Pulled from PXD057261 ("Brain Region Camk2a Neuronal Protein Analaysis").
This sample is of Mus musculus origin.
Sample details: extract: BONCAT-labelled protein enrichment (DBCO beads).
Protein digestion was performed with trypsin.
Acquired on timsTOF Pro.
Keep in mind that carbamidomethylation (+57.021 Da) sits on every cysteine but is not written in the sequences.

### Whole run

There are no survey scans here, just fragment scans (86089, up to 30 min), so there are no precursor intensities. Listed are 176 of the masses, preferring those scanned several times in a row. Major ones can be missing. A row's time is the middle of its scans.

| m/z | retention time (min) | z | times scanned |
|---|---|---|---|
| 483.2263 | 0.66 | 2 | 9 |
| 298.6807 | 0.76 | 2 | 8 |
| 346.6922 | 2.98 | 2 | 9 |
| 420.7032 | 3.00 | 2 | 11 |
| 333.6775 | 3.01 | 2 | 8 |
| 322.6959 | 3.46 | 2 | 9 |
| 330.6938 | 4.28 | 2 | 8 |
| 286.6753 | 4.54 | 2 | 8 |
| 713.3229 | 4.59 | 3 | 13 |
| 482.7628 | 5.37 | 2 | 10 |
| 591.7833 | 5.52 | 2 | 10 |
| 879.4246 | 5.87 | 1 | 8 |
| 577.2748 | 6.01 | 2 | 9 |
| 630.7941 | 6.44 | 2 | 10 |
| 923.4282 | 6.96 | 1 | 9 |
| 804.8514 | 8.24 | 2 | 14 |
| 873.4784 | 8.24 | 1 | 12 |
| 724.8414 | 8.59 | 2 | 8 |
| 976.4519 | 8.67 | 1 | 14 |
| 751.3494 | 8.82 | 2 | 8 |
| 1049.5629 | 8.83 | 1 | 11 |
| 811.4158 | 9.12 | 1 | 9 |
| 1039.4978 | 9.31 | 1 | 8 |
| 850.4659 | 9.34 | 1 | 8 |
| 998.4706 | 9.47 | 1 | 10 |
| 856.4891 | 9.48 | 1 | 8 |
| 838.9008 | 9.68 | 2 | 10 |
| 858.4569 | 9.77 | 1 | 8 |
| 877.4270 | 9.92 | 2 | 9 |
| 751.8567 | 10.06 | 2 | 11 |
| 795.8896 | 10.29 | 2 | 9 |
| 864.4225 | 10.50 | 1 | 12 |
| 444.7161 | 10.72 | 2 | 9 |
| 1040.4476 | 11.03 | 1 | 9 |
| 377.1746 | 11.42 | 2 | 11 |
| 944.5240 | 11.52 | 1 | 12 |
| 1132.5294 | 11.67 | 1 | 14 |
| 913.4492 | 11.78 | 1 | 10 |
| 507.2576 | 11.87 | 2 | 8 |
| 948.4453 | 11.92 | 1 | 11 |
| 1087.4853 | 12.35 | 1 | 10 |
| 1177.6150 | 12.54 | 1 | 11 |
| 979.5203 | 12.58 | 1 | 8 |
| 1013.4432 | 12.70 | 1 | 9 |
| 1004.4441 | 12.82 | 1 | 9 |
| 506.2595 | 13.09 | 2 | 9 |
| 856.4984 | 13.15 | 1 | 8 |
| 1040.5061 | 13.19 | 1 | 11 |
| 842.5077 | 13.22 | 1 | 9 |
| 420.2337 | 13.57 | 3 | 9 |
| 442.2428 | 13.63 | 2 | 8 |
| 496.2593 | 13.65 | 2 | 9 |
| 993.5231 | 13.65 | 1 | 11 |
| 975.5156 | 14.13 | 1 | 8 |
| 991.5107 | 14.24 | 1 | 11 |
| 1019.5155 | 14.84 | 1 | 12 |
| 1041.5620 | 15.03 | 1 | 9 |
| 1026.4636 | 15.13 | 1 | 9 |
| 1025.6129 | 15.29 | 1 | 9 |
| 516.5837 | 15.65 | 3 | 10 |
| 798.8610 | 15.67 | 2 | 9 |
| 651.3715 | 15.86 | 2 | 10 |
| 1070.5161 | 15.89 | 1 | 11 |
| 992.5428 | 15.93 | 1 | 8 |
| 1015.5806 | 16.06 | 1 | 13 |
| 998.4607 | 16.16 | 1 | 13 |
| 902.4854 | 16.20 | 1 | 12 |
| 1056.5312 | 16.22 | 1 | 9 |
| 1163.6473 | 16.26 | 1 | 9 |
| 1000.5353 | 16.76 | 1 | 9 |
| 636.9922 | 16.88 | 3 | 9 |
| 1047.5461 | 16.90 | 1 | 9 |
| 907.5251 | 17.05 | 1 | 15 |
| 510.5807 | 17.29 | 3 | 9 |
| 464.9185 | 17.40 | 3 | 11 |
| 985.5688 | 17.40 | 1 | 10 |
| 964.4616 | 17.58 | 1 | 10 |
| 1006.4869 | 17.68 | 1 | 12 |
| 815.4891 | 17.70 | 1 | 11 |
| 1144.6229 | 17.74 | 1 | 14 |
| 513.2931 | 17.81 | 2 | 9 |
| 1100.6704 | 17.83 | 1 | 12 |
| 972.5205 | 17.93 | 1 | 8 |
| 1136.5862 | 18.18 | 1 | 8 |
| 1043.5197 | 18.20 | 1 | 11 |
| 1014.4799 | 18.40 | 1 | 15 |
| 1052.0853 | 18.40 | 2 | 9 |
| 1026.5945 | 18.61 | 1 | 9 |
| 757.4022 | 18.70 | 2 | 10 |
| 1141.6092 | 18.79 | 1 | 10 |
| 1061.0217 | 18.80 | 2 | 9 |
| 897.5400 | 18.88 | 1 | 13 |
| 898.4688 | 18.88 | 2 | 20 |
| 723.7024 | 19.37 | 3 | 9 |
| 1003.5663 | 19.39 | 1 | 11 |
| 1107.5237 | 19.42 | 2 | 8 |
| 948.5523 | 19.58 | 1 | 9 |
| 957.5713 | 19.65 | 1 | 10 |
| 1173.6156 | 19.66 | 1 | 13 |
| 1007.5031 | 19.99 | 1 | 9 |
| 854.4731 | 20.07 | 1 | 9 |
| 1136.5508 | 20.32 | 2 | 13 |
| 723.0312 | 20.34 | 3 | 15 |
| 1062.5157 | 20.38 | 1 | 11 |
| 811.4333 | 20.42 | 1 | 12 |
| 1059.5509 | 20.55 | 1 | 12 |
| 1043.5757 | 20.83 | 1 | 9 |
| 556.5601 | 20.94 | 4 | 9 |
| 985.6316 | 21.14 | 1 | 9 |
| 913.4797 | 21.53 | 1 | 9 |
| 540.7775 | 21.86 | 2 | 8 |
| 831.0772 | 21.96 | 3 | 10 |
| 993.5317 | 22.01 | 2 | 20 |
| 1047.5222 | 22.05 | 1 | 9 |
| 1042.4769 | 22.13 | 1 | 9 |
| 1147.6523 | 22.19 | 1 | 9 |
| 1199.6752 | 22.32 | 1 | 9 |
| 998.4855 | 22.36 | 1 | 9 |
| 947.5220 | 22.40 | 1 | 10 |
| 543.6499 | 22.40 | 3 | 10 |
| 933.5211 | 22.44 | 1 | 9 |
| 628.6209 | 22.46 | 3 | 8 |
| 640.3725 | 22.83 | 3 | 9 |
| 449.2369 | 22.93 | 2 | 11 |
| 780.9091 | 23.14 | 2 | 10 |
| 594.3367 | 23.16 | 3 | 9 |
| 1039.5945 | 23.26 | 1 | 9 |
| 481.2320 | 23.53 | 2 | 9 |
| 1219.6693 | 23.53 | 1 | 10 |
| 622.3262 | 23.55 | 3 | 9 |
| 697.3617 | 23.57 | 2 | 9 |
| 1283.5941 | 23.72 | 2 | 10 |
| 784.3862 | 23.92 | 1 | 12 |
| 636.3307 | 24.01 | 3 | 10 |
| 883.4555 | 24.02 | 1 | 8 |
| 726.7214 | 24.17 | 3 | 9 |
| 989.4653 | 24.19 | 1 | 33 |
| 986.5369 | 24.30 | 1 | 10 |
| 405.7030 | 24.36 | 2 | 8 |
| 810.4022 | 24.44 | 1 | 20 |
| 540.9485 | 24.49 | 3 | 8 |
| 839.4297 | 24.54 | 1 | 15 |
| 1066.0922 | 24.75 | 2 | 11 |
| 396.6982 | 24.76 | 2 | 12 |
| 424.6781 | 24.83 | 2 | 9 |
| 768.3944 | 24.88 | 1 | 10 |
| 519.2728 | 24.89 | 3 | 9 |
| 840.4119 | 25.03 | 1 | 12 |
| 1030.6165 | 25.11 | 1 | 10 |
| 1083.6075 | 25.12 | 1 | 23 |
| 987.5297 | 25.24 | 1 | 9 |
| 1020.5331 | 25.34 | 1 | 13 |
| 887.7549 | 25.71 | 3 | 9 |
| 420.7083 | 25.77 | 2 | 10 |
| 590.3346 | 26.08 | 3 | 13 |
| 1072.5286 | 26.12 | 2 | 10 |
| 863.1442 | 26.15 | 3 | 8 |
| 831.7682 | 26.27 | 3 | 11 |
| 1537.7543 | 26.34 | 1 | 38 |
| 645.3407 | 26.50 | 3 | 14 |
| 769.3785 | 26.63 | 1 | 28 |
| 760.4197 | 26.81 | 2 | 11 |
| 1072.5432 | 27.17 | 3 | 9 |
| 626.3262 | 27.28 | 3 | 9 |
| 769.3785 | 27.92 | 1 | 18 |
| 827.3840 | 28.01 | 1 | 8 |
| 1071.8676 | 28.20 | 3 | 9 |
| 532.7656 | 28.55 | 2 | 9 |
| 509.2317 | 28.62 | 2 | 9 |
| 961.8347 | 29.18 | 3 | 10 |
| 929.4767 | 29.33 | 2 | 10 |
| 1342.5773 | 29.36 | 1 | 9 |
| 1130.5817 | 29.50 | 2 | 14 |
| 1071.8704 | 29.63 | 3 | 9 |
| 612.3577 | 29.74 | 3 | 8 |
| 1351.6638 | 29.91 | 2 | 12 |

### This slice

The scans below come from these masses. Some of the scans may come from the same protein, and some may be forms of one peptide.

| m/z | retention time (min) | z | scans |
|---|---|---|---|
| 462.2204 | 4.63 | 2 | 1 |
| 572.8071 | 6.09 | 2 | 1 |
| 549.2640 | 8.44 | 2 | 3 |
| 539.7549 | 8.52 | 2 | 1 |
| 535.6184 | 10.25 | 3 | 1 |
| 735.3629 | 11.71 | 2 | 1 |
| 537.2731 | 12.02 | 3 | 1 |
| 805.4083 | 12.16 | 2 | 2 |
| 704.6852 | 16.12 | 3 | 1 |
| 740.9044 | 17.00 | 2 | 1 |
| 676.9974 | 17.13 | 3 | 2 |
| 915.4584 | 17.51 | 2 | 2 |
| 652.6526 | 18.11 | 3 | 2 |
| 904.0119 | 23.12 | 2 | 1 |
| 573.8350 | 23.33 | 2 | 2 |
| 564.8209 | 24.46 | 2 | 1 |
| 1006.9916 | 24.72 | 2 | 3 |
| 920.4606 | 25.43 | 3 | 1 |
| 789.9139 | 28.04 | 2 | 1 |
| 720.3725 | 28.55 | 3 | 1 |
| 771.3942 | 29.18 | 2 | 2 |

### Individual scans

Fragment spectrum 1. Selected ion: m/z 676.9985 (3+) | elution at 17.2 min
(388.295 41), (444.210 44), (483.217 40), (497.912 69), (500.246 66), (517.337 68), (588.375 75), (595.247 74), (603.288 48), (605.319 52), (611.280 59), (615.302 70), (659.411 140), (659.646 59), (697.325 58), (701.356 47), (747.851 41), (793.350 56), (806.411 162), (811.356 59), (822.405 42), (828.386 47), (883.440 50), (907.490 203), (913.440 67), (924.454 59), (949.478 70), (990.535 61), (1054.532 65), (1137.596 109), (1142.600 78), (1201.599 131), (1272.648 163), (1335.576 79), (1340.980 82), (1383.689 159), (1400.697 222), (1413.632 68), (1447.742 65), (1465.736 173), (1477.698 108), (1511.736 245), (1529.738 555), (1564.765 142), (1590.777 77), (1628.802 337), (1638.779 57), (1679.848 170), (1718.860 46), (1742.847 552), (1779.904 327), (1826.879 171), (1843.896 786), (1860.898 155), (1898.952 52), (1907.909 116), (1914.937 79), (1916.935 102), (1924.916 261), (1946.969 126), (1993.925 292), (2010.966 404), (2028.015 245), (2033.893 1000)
Assigned peaks:
- y3+ +IKK, 388.295
- y4+ +E, 517.337
- y5+ +A, 588.375
- y6+ +A, 659.411
- y8+ +TM[+15.9949], 907.490
- y9+ +M[+15.9949], 1054.532
- y10+ +F, 1201.599
- y11+ +A, 1272.648
- y12+ +Q, 1400.697
- y13+ +E, 1529.738
- y14+ +V, 1628.802
- y15+ +N, 1742.847
- y16+ +T, 1843.896
- y16+++, 615.302
- y17+ +A, 1914.937
- b5+, 500.246
- b8+ +EQA, 828.386
- y9-CH4SO+, 990.535
- y10-CH4SO+, 1137.596
- y13-CH4SO+, 1465.736
- y13-H2O+, 1511.736
- y16-CH4SO+, 1779.904
- y16-NH3+, 1826.879
- y16-H2O++, 913.440
- b5-NH3+, 483.217
- b6-H2O+, 611.280
- b8-NH3+, 811.356
- int TNVE, 444.210
Peptide: NATNVEQAFM[+15.9949]TM[+15.9949]AAEIKK
Estimated confidence: high, 99%

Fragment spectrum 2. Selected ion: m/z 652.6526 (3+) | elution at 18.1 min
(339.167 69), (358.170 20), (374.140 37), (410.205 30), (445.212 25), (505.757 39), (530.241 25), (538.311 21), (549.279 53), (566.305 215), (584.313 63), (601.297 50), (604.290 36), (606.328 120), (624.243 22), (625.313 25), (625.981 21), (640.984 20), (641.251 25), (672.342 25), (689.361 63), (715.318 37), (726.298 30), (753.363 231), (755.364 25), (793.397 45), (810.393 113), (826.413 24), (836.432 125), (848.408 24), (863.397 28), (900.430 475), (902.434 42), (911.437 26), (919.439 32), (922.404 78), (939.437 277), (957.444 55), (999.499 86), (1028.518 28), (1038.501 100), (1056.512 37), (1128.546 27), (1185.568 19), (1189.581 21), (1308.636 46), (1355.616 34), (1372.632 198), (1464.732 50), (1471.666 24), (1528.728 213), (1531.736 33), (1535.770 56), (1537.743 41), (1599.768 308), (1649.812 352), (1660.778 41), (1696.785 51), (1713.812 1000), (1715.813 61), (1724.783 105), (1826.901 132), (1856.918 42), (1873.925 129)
Assigned peaks:
- y5+, 606.328
- y6+ +M[+15.9949], 753.363
- y7+ +F, 900.430
- y8+ +V, 999.499
- y9+ +E, 1128.546
- y11+ +PM[+15.9949], 1372.632
- y12+ +R, 1528.728
- y13+ +A, 1599.768
- y14+ +N, 1713.812
- y15+ +L, 1826.901
- b5+, 584.313
- b8+ +PM[+15.9949]E, 957.444
- b9+ +V, 1056.512
- y6-CH4SO+, 689.361
- y7-CH4SO+, 836.432
- y11-CH4SO+, 1308.636
- y12-CH4SO+, 1464.732
- y13-CH4SO+, 1535.770
- y14-CH4SO+, 1649.812
- y14-NH3+, 1696.785
- y14-H2O++, 848.408
- b3-H2O+, 339.167
- b4-H2O+, 410.205
- b5-H2O+, 566.305
- b7-H2O+, 810.393
- b8-H2O+, 939.437
- b9-H2O+, 1038.501
- b10-H2O+, 1185.568
- a9+, 1028.518
- int PM[+15.9949]E, 374.140
- int RPM[+15.9949]E, 530.241
Peptide: ELNARPM[+15.9949]EVFM[+15.9949]CSVLK
Estimated confidence: high, 99%

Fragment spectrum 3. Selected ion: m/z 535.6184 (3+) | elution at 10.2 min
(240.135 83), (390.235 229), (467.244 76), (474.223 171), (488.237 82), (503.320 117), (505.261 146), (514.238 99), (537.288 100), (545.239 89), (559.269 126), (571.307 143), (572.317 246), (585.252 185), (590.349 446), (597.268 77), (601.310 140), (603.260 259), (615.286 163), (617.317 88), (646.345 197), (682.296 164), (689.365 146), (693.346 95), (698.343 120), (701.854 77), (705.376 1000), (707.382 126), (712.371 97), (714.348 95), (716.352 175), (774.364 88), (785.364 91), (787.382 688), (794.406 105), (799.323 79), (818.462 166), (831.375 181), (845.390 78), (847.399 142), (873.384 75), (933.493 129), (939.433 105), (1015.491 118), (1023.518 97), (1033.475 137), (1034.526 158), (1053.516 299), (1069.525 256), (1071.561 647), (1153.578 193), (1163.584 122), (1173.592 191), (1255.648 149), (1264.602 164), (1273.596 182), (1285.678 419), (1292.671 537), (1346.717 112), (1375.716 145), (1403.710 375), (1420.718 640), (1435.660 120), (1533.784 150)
Assigned peaks:
- y3+ +KDK, 390.235
- y4+ +L, 503.320
- y5+ +S, 590.349
- y6+ +D, 705.376
- y7+ +L, 818.462
- y8+ +D, 933.493
- y8++, 467.244
- y9+ +T, 1034.526
- y10+ +E, 1163.584
- y11++ +K, 646.345
- y12+ +E, 1420.718
- y13+ +I, 1533.784
- b5+, 571.307
- b7+ +TD, 787.382
- b9+ +LD, 1015.491
- y12-NH3+, 1403.710
- y12-H2O++, 701.854
- int EKET, 488.237
Peptide: AIEKETDLDSLKDK
Estimated confidence: high, 99%

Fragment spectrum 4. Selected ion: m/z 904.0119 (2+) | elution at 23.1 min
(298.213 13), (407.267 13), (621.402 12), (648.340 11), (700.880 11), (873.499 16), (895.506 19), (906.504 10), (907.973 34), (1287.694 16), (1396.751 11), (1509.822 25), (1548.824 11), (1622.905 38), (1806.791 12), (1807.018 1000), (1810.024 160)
Assigned peaks:
- y3+ +FLK, 407.267
- y5+ +TL, 621.402
- y11++, 648.340
- y12+ +T, 1396.751
- y13+ +L, 1509.822
- y14+ +L, 1622.905
- b3+ +ALL, 298.213
- b12+, 1287.694
- b13++ +L, 700.880
- p-NH3++, 895.506
- p+, 1807.018
Peptide: ALLLTTSNKEDTLFLK
Estimated confidence: fairly high, 90%

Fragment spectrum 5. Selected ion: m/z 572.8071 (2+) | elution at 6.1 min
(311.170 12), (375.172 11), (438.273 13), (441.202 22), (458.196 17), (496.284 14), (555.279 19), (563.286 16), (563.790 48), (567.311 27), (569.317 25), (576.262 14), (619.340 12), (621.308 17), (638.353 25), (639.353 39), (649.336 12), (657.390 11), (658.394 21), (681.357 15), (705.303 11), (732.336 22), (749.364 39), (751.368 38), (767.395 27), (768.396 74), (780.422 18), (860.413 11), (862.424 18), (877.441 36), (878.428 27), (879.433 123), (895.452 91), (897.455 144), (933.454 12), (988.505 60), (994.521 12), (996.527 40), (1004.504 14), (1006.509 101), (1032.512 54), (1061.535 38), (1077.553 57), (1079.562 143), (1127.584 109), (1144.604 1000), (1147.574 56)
Assigned peaks:
- y6+, 649.336
- y9+ +PLE, 988.505
- b4+, 496.284
- p+, 1144.604
Peptide: RPLEATQSSR
Estimated confidence: low, 60%
Further peaks fit a co-eluting peptide: M[+15.9949]VQEAEKYK, 2+, precursor 571.28. Ions: b3+ 375.172, y3+ 438.273, y4+ 567.311, y5+ 638.353, y6+ 767.395, y7+ 895.452, y8+ 994.521

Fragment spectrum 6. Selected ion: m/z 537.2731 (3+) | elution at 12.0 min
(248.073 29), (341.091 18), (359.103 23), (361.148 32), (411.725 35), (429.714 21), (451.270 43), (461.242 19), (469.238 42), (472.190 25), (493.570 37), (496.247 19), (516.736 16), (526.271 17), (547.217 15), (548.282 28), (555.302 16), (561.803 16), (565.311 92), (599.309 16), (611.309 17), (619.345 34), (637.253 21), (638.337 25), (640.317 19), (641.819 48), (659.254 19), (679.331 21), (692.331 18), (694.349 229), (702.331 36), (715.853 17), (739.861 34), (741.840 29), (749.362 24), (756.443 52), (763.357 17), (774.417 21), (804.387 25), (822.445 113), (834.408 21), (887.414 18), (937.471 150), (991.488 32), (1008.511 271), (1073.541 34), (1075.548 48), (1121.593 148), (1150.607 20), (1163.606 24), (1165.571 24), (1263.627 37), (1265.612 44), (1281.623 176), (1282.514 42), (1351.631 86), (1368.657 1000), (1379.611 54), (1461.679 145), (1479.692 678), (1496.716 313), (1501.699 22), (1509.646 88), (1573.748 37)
Assigned peaks:
- y3+ +LYR, 451.270
- y4+ +N, 565.311
- y5+ +E, 694.349
- y6+ +K, 822.445
- y6++, 411.725
- y7+ +D, 937.471
- y7++, 469.238
- y8+ +A, 1008.511
- y9+ +L, 1121.593
- y10+ +C, 1281.623
- y11+ +S, 1368.657
- y12+ +Q, 1496.716
- y4-NH3+, 548.282
- y8-NH3+, 991.488
- y8-NH3++, 496.247
- y10-H2O+, 1263.627
- y11-NH3+, 1351.631
- y12-NH3+, 1479.692
- y12-H2O++, 739.861
- b4-NH3+, 472.190
Peptide: LQSCLADKENLYR
Estimated confidence: high, 99%

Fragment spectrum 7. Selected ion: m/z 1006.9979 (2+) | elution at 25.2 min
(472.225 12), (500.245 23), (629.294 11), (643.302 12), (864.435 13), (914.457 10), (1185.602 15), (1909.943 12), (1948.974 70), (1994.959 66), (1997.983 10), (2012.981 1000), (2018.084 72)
Assigned peaks:
- y10+, 1185.602
- y16++, 914.457
- b5+, 500.245
- b6+ +E, 629.294
- p+, 2012.981
Peptide: NATNVEQAFM[+15.9949]TMAAEIKK
Estimated confidence: very low, 30%
Competing matches: NATNVEQAFMTM[+15.9949]AAEIKK (very low, 30%)
Positional isomers that this scan does not fully resolve.

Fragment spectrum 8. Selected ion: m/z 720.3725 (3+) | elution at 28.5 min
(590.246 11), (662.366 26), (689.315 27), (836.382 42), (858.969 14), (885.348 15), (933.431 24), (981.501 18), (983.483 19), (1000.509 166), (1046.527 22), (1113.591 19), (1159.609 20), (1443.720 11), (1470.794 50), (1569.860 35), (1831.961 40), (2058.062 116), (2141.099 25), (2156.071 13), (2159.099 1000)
Assigned peaks:
- y8+, 1000.509
- y9+ +L, 1113.591
- y11++ +PL, 662.366
- y12+ +F, 1470.794
- y13+ +V, 1569.860
- y14++ +F, 858.969
- y15+ +D, 1831.961
- y17+ +PE, 2058.062
- b5+, 590.246
- b6+ +V, 689.315
- b7+ +F, 836.382
- b8+ +P, 933.431
- b9+ +L, 1046.527
- b10+ +L, 1159.609
- y8-NH3+, 983.483
- p+, 2159.099
Peptide: TPEDFVFPLLPNEELRDK
Estimated confidence: high, 99%

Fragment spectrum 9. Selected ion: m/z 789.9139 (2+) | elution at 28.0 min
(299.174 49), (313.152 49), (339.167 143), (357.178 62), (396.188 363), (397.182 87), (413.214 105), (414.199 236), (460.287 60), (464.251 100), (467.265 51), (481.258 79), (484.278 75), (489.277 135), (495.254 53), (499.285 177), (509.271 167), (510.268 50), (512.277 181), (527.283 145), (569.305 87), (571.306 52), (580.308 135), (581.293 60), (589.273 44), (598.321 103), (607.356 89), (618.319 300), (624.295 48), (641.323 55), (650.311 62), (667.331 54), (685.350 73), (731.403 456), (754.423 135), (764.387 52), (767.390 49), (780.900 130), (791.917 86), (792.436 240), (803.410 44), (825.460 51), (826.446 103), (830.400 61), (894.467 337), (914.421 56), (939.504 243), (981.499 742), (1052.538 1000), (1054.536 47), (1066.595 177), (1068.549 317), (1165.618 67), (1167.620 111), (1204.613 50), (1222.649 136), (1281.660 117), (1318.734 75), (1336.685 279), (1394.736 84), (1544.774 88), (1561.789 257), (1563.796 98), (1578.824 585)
Assigned peaks:
- y4+, 489.277
- y5+ +E, 618.319
- y6+ +L, 731.403
- y7+ +Y, 894.467
- y8+ +S, 981.499
- y9+ +A, 1052.538
- y10+ +L, 1165.618
- y11+ +G, 1222.649
- y12+ +N, 1336.685
- b3+ +EIN, 357.178
- b4+ +G, 414.199
- b5+ +L, 527.283
- b6+ +A, 598.321
- b7+ +S, 685.350
- b3-H2O+, 339.167
- b4-H2O+, 396.188
- b5-H2O+, 509.271
- b6-H2O+, 580.308
- b6-NH3+, 581.293
- b8-H2O+, 830.400
- a5+, 499.285
- p-H2O++, 780.900
Peptide: EINGLASYLENLSR
Estimated confidence: high, 99%
Further peaks fit a co-eluting peptide: ANINVENAFFTLAR, 2+, precursor 790.42. Ions: b4+ 413.214, y4+ 460.287, y5+ 607.356, b6+ 641.323, y6+ 754.423, y7+ 825.460, y8+ 939.504, y9+ 1068.549, y10+ 1167.620, y11+ 1281.660, y12+ 1394.736

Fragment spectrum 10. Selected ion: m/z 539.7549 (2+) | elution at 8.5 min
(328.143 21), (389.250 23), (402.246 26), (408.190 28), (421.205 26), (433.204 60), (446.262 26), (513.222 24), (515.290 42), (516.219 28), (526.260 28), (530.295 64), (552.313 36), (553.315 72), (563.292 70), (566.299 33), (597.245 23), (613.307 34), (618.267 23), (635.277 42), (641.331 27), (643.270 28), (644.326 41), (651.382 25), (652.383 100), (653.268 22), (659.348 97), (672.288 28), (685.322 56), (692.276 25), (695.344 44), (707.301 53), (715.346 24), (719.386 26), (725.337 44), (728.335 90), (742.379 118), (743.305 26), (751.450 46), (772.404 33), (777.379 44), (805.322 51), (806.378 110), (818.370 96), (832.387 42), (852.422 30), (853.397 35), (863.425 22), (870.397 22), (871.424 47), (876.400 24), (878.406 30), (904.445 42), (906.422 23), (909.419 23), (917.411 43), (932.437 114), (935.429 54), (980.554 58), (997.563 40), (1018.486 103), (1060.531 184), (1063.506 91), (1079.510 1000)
Assigned peaks: nothing assigned
Peptide: unassigned

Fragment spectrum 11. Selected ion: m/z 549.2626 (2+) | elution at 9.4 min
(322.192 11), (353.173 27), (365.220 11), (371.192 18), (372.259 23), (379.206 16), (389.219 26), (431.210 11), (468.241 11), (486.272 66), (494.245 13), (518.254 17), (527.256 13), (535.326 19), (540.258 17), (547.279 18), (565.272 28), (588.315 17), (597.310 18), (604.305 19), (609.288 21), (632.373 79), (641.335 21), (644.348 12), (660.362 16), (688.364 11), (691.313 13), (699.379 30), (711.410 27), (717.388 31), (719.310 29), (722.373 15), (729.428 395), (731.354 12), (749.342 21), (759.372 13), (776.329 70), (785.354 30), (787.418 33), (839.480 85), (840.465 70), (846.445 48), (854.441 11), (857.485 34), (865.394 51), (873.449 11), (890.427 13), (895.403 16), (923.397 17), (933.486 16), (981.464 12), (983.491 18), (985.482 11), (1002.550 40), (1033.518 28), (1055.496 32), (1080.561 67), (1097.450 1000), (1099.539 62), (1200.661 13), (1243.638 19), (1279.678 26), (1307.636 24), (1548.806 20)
Assigned peaks:
- y2+ +FR, 322.192
- y3+ +G, 379.206
- y5+ +GE, 565.272
- y7+ +GY, 785.354
- b6+, 719.310
- b7+ +G, 776.329
- b8+ +F, 923.397
- y8-H2O+, 895.403
- a6+, 691.313
- p-H2O++, 540.258
Peptide: [+27.9949]-RQGYGEGFR
Estimated confidence: very low, 35%

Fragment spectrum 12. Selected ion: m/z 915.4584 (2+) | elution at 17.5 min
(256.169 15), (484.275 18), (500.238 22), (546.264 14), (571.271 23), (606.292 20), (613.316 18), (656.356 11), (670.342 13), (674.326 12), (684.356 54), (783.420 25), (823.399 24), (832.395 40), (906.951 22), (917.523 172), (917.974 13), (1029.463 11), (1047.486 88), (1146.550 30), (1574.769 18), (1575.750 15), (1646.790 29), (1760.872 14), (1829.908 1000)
Assigned peaks:
- y4+, 546.264
- y5+ +Q, 674.326
- y7+ +SA, 832.395
- y9+ +SQ, 1047.486
- y10+ +V, 1146.550
- y14+, 1574.769
- y15++ +A, 823.399
- b3+ +ALA, 256.169
- b5+ +LD, 484.275
- b6+ +E, 613.316
- b7+ +A, 684.356
- b8+ +V, 783.420
- y9-H2O+, 1029.463
- p-NH3++, 906.951
- p+, 1829.908
Peptide: ALALDEAVSQSAQFHDK
Estimated confidence: high, 99%

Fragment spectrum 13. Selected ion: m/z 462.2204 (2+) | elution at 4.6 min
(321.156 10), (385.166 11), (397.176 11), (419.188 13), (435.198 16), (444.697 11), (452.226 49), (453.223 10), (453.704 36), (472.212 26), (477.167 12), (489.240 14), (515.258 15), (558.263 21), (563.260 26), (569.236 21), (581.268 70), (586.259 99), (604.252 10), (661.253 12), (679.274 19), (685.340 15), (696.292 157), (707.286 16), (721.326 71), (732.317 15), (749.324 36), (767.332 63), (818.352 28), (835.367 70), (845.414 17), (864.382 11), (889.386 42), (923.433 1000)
Assigned peaks:
- y3+ +NYR, 452.226
- y4+ +E, 581.268
- y5+ +D, 696.292
- b4+, 472.212
- b5+ +N, 586.259
- b6+ +Y, 749.324
- y2-NH3+, 321.156
- y3-NH3+, 435.198
- y4-H2O+, 563.260
- y5-NH3+, 679.274
- y6-NH3+, 835.367
- b5-NH3+, 569.236
- a5+, 558.263
- a6+, 721.326
- p-NH3++, 453.704
- p+, 923.433
Peptide: ARDENYR
Estimated confidence: high, 99%

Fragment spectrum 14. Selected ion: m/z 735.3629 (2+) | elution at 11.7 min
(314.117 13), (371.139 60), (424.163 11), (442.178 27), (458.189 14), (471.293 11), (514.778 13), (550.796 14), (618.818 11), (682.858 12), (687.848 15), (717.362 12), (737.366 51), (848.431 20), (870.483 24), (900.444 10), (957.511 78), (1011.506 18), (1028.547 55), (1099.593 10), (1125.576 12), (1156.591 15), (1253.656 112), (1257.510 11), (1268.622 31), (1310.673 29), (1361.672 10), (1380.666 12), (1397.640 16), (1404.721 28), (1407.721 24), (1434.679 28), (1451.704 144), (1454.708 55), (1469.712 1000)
Assigned peaks:
- y4+, 471.293
- y8+, 870.483
- y9+ +S, 957.511
- y10+ +A, 1028.547
- y10++, 514.778
- y11+ +A, 1099.593
- y12+ +G, 1156.591
- y13+ +P, 1253.656
- y14+ +G, 1310.673
- b3+ +[+27.9949]-MGP, 314.117
- b4+ +G, 371.139
- b5+ +A, 442.178
- y10-NH3+, 1011.506
- y13-NH3++, 618.818
- b5-H2O+, 424.163
- p+, 1469.712
Peptide: [+27.9949]-MGPGAASGGERPNLK
Estimated confidence: fairly high, 90%

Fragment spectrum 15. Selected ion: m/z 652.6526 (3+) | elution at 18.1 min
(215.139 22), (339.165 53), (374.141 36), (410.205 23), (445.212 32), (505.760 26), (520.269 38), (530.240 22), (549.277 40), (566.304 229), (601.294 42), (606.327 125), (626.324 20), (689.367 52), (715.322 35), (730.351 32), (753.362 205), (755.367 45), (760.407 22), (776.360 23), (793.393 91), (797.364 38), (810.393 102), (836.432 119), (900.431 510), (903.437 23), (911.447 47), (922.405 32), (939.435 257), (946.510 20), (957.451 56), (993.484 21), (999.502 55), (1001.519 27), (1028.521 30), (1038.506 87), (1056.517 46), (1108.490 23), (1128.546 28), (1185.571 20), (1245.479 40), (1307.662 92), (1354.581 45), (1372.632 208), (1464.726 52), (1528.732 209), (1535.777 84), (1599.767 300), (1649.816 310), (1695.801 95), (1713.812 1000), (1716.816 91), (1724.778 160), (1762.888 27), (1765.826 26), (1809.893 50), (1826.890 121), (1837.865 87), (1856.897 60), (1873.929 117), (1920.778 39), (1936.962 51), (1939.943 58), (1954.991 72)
The same precursor as scan 2 and at about the same time. Recurring here: that scan's y7+, y8+, y9+, y11+, y12+, y13+, y14+ and y15+.
Assigned peaks:
- y5+, 606.327
- y6+ +M[+15.9949], 753.362
- y7+ +F, 900.431
- y8+ +V, 999.502
- y9+ +E, 1128.546
- y11+ +PM[+15.9949], 1372.632
- y12+ +R, 1528.732
- y13+ +A, 1599.767
- y14+ +N, 1713.812
- y15+ +L, 1826.890
- b8+, 957.451
- b9+ +V, 1056.517
- y6-CH4SO+, 689.367
- y7-CH4SO+, 836.432
- y12-CH4SO+, 1464.726
- y13-CH4SO+, 1535.777
- y14-CH4SO+, 1649.816
- y14-H2O+, 1695.801
- y15-CH4SO+, 1762.888
- b3-H2O+, 339.165
- b4-H2O+, 410.205
- b5-H2O+, 566.304
- b7-H2O+, 810.393
- b8-H2O+, 939.435
- b9-H2O+, 1038.506
- b10-H2O+, 1185.571
- a2+, 215.139
- a9+, 1028.521
- int PM[+15.9949]E, 374.141
- int RPM[+15.9949]E, 530.240
Peptide: ELNARPM[+15.9949]EVFM[+15.9949]CSVLK
Estimated confidence: high, 99%

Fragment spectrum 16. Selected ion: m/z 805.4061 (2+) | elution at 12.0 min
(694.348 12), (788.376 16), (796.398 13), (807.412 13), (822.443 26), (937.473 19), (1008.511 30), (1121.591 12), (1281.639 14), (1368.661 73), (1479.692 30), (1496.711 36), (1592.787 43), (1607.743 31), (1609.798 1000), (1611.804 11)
Same neutral mass as scan 6, in a different charge state and at about the same time. Shared peaks include scan 6's y5+, y6+, y7+, y8+, y9+, y10+, y11+ and y12+.
Assigned peaks:
- y5+, 694.348
- y6+ +K, 822.443
- y7+ +D, 937.473
- y8+ +A, 1008.511
- y9+ +L, 1121.591
- y10+ +C, 1281.639
- y11+ +S, 1368.661
- y12+ +Q, 1496.711
- b7+, 788.376
- y12-NH3+, 1479.692
- p-H2O++, 796.398
- p+, 1609.798
Peptide: LQSCLADKENLYR
Estimated confidence: high, 99%

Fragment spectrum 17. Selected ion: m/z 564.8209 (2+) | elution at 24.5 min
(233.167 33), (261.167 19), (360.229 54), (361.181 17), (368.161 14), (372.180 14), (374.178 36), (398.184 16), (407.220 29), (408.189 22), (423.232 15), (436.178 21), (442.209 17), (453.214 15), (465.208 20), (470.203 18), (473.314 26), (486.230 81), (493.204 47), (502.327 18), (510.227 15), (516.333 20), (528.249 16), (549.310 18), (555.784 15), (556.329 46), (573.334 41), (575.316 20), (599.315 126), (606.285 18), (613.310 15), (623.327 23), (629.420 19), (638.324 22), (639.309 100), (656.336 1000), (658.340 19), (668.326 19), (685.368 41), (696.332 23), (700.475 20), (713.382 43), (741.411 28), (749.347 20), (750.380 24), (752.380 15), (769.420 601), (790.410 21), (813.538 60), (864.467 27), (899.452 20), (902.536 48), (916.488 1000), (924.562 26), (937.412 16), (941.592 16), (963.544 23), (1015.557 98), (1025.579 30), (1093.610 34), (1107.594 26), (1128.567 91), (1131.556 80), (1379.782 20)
Assigned peaks:
- y5+, 486.230
- y6+ +L, 599.315
- y7+ +G, 656.336
- y8+ +L, 769.420
- y9+ +F, 916.488
- y10+ +V, 1015.557
- b3+ +LVF, 360.229
- b4+ +L, 473.314
- y7-H2O+, 638.324
- y7-NH3+, 639.309
Peptide: LVFLGLD[-18.0106]NAGK
Estimated confidence: fairly high, 85%

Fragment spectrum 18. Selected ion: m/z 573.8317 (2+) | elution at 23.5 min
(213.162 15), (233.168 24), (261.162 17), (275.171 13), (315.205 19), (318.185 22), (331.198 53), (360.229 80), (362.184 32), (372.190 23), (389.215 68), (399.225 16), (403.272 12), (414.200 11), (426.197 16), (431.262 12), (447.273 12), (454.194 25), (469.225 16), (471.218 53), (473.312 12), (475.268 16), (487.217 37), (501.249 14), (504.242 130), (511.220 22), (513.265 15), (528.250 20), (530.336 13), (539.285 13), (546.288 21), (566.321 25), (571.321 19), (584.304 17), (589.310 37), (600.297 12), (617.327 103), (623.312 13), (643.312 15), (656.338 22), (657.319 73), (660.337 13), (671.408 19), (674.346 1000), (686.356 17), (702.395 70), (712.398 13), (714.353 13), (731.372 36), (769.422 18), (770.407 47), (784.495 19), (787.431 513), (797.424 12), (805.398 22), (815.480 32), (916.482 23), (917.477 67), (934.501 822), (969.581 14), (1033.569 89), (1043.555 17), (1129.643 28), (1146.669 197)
Against scan 17, this peptide measures about 18.02 Da heavier. Recurring here: that scan's b3+ and b4+. Moved by the same mass: scan 17's y5+ to 504.242, y6+ to 617.327, y7+ to 674.346, y8+ to 787.431, y9+ to 934.501.
Assigned peaks:
- y3+ +AGK, 275.171
- y4+ +N, 389.215
- y5+ +D, 504.242
- y6+ +L, 617.327
- y7+ +G, 674.346
- y8+ +L, 787.431
- y9+ +F, 934.501
- y10+ +V, 1033.569
- b2+ +LV, 213.162
- b3+ +F, 360.229
- b4+ +L, 473.312
- b5+ +G, 530.336
- y4-NH3+, 372.190
- y5-NH3+, 487.217
- y6-NH3+, 600.297
- y7-H2O+, 656.338
- y7-NH3+, 657.319
- y8-H2O+, 769.422
- y8-NH3+, 770.407
- y9-H2O+, 916.482
- y9-NH3+, 917.477
- int FL, 261.162
- int LGLD, 399.225
- int LDNA, 414.200
Peptide: LVFLGLDNAGK
Estimated confidence: high, 99%

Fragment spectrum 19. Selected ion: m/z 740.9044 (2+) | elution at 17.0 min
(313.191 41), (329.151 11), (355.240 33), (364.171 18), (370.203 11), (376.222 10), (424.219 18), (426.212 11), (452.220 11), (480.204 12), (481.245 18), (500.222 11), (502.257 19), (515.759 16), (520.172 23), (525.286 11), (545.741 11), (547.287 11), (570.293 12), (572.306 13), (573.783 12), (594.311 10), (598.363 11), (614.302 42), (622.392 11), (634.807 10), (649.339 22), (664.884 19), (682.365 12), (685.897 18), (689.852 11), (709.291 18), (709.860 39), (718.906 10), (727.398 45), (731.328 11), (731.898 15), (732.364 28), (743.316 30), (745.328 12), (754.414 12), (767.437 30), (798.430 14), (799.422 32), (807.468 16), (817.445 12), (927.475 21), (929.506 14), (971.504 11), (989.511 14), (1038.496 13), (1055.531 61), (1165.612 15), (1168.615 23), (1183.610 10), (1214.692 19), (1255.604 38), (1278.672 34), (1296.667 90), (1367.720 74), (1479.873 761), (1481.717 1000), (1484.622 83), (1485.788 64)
Assigned peaks:
- y3+ +CGK, 364.171
- y5+ +LH, 614.302
- y6+ +L, 727.398
- y7+ +A, 798.430
- y8+ +E, 927.475
- y9+ +Q, 1055.531
- y10+ +L, 1168.615
- y11+ +Q, 1296.667
- y12+ +A, 1367.720
- b3+ +IAQ, 313.191
- b7+, 754.414
- y9-NH3+, 1038.496
- y11-H2O+, 1278.672
- p-H2O++, 731.898
Peptide: IAQLQEALLHCGK
Estimated confidence: high, 99%

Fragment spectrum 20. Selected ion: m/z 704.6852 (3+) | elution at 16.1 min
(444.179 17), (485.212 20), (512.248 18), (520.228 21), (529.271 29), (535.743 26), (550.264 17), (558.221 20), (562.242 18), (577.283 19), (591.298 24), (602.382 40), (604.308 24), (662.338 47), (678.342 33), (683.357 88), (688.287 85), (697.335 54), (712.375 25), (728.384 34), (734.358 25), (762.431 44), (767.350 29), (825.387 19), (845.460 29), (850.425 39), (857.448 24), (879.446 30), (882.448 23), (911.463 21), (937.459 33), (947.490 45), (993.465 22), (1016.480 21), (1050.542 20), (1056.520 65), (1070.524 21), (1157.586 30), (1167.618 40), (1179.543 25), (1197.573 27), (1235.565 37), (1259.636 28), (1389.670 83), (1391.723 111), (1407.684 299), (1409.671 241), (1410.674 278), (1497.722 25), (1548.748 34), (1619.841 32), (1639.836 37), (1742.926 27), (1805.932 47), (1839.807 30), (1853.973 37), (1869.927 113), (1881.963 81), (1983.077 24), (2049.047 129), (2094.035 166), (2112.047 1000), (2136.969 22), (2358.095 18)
Against scan 2, the neutral mass is about 156.10 Da heavier. The peaks in common include scan 2's b9+. Shifted by that mass: that scan's y5+ to 762.431 (y6+ here), y14+ to 1869.927 (y15+ here).
Assigned peaks:
- y6+, 762.431
- y15+, 1869.927
- b9+, 1056.520
- p-CH4SO+++, 683.357
- p+, 2112.047
Peptide: ELNARPM[+15.9949]EVFM[+15.9949]CSVLKR
Estimated confidence: low, 60%

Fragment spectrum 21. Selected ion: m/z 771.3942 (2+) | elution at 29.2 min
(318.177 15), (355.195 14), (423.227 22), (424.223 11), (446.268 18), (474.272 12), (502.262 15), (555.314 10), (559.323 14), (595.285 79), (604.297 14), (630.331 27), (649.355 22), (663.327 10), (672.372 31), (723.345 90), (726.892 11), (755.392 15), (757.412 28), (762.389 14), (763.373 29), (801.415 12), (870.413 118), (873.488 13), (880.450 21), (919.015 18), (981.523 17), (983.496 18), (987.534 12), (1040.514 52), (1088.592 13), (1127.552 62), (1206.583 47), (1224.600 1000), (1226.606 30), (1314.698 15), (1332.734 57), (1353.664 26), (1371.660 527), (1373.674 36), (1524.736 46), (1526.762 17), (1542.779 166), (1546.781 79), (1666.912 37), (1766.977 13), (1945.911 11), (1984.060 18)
Assigned peaks:
- y3+ +TFR, 423.227
- y5+ +GD, 595.285
- y6+ +Q, 723.345
- y7+ +F, 870.413
- y8+ +L, 983.496
- y9+ +G, 1040.514
- y10+ +S, 1127.552
- y11+ +P, 1224.600
- y12+ +F, 1371.660
- b3+ +GIF, 318.177
- b5+ +PS, 502.262
- b7+ +GL, 672.372
- y11-H2O+, 1206.583
- y11-NH3++, 604.297
- y12-H2O+, 1353.664
- b8-H2O+, 801.415
- a5+, 474.272
- p-H2O++, 762.389
- int PSGL, 355.195
Peptide: GIFPSGLFQGDTFR
Estimated confidence: high, 99%

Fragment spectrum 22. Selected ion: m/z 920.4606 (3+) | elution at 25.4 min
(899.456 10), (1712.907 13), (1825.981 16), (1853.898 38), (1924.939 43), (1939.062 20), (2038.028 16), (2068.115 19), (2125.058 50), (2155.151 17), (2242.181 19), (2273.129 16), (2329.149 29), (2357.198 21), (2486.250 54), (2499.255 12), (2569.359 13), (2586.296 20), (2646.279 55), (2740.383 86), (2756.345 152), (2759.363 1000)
Assigned peaks:
- y15+, 1712.907
- y16+ +L, 1825.981
- y17+ +L, 1939.062
- y18+ +E, 2068.115
- y19+ +S, 2155.151
- y20+ +S, 2242.181
- y21+ +D, 2357.198
- y22+ +E, 2486.250
- y23+ +C, 2646.279
- p+, 2759.363
Peptide: ICEDSSELLDSDALNRPLNIM[+15.9949]IPK
Estimated confidence: fairly high, 90%
Further peaks fit a co-eluting peptide: GNSGLGFSIAGGTDNPHIGDDPGIFITK, 3+, precursor 919.79. Ions: y18+ 1853.898, y19+ 1924.939, y20+ 2038.028, y21+ 2125.058, y23+ 2329.149, y25+ 2499.255, y26+ 2586.296

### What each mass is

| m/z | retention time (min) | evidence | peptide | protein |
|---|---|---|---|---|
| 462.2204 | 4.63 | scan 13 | ARDENYR | Vkorc1 |
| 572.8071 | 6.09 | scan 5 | RPLEATQSSR (uncertain) | Cbl, if the peptide is right |
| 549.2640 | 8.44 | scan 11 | [+27.9949]-RQGYGEGFR (only a guess) | Sar1a (or a close relative), if the peptide is right |
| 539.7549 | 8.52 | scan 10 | unknown | - |
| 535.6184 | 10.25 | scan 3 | AIEKETDLDSLKDK | Tax1bp1 |
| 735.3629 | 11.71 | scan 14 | [+27.9949]-MGPGAASGGERPNLK | Rab1b |
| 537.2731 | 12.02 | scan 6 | LQSCLADKENLYR | Tax1bp1 |
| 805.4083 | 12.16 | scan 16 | LQSCLADKENLYR | Tax1bp1 |
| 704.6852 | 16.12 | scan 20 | ELNARPM[+15.9949]EVFM[+15.9949]CSVLKR (uncertain) | Sar1a, if the peptide is right |
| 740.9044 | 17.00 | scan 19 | IAQLQEALLHCGK | Macf1 |
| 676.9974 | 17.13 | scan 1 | NATNVEQAFM[+15.9949]TM[+15.9949]AAEIKK | Rab1b |
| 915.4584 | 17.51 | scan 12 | ALALDEAVSQSAQFHDK | Macf1 |
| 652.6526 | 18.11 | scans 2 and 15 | ELNARPM[+15.9949]EVFM[+15.9949]CSVLK | Sar1a |
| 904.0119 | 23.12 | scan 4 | ALLLTTSNKEDTLFLK | Tax1bp1 |
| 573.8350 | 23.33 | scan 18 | LVFLGLDNAGK | Sar1a (or a close relative) |
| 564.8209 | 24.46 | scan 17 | LVFLGLD[-18.0106]NAGK | Sar1a (or a close relative) |
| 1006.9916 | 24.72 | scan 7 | NATNVEQAFM[+15.9949]TMAAEIKK (only a guess) | Rab1b, if the peptide is right |
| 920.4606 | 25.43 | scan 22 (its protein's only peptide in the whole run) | ICEDSSELLDSDALNRPLNIM[+15.9949]IPK | Tnpo2 (rests on one peptide) |
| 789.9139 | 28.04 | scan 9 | EINGLASYLENLSR | Tax1bp1 |
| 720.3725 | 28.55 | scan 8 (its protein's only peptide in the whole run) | TPEDFVFPLLPNEELRDK | Arih2 (rests on one peptide) |
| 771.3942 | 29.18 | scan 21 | GIFPSGLFQGDTFR | Cbl |

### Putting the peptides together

- Scans 1 and 14: 2 peptides of Ras-related protein Rab-1B (Rab1b, Q9D1G1). These scans cover residues 154-171 and 173-187 of its 201 residues. Scan 7 may belong here too.
- Scans 2, 15, 17 and 18: 2 peptides of small monomeric GTPase (Sar1a, Q99JZ4). These scans cover residues 28-38 and 167-182 of its 198 residues. 1 of the peptides could also come from a close relative. Scans 11 and 20 may belong here too.
- Scans 3, 4, 6, 9 and 16: 4 peptides of Tax1-binding protein 1 homolog (Tax1bp1, Q3UKC1). These scans cover residues 245-258, 325-353 and 599-612 of its 814 residues.
- Scans 12 and 19: 2 peptides of Microtubule-actin cross-linking factor 1, isoforms 1/2/3/4 (Macf1, Q9QXZ0). These scans cover residues 5295-5307 and 5839-5855 of its 7354 residues.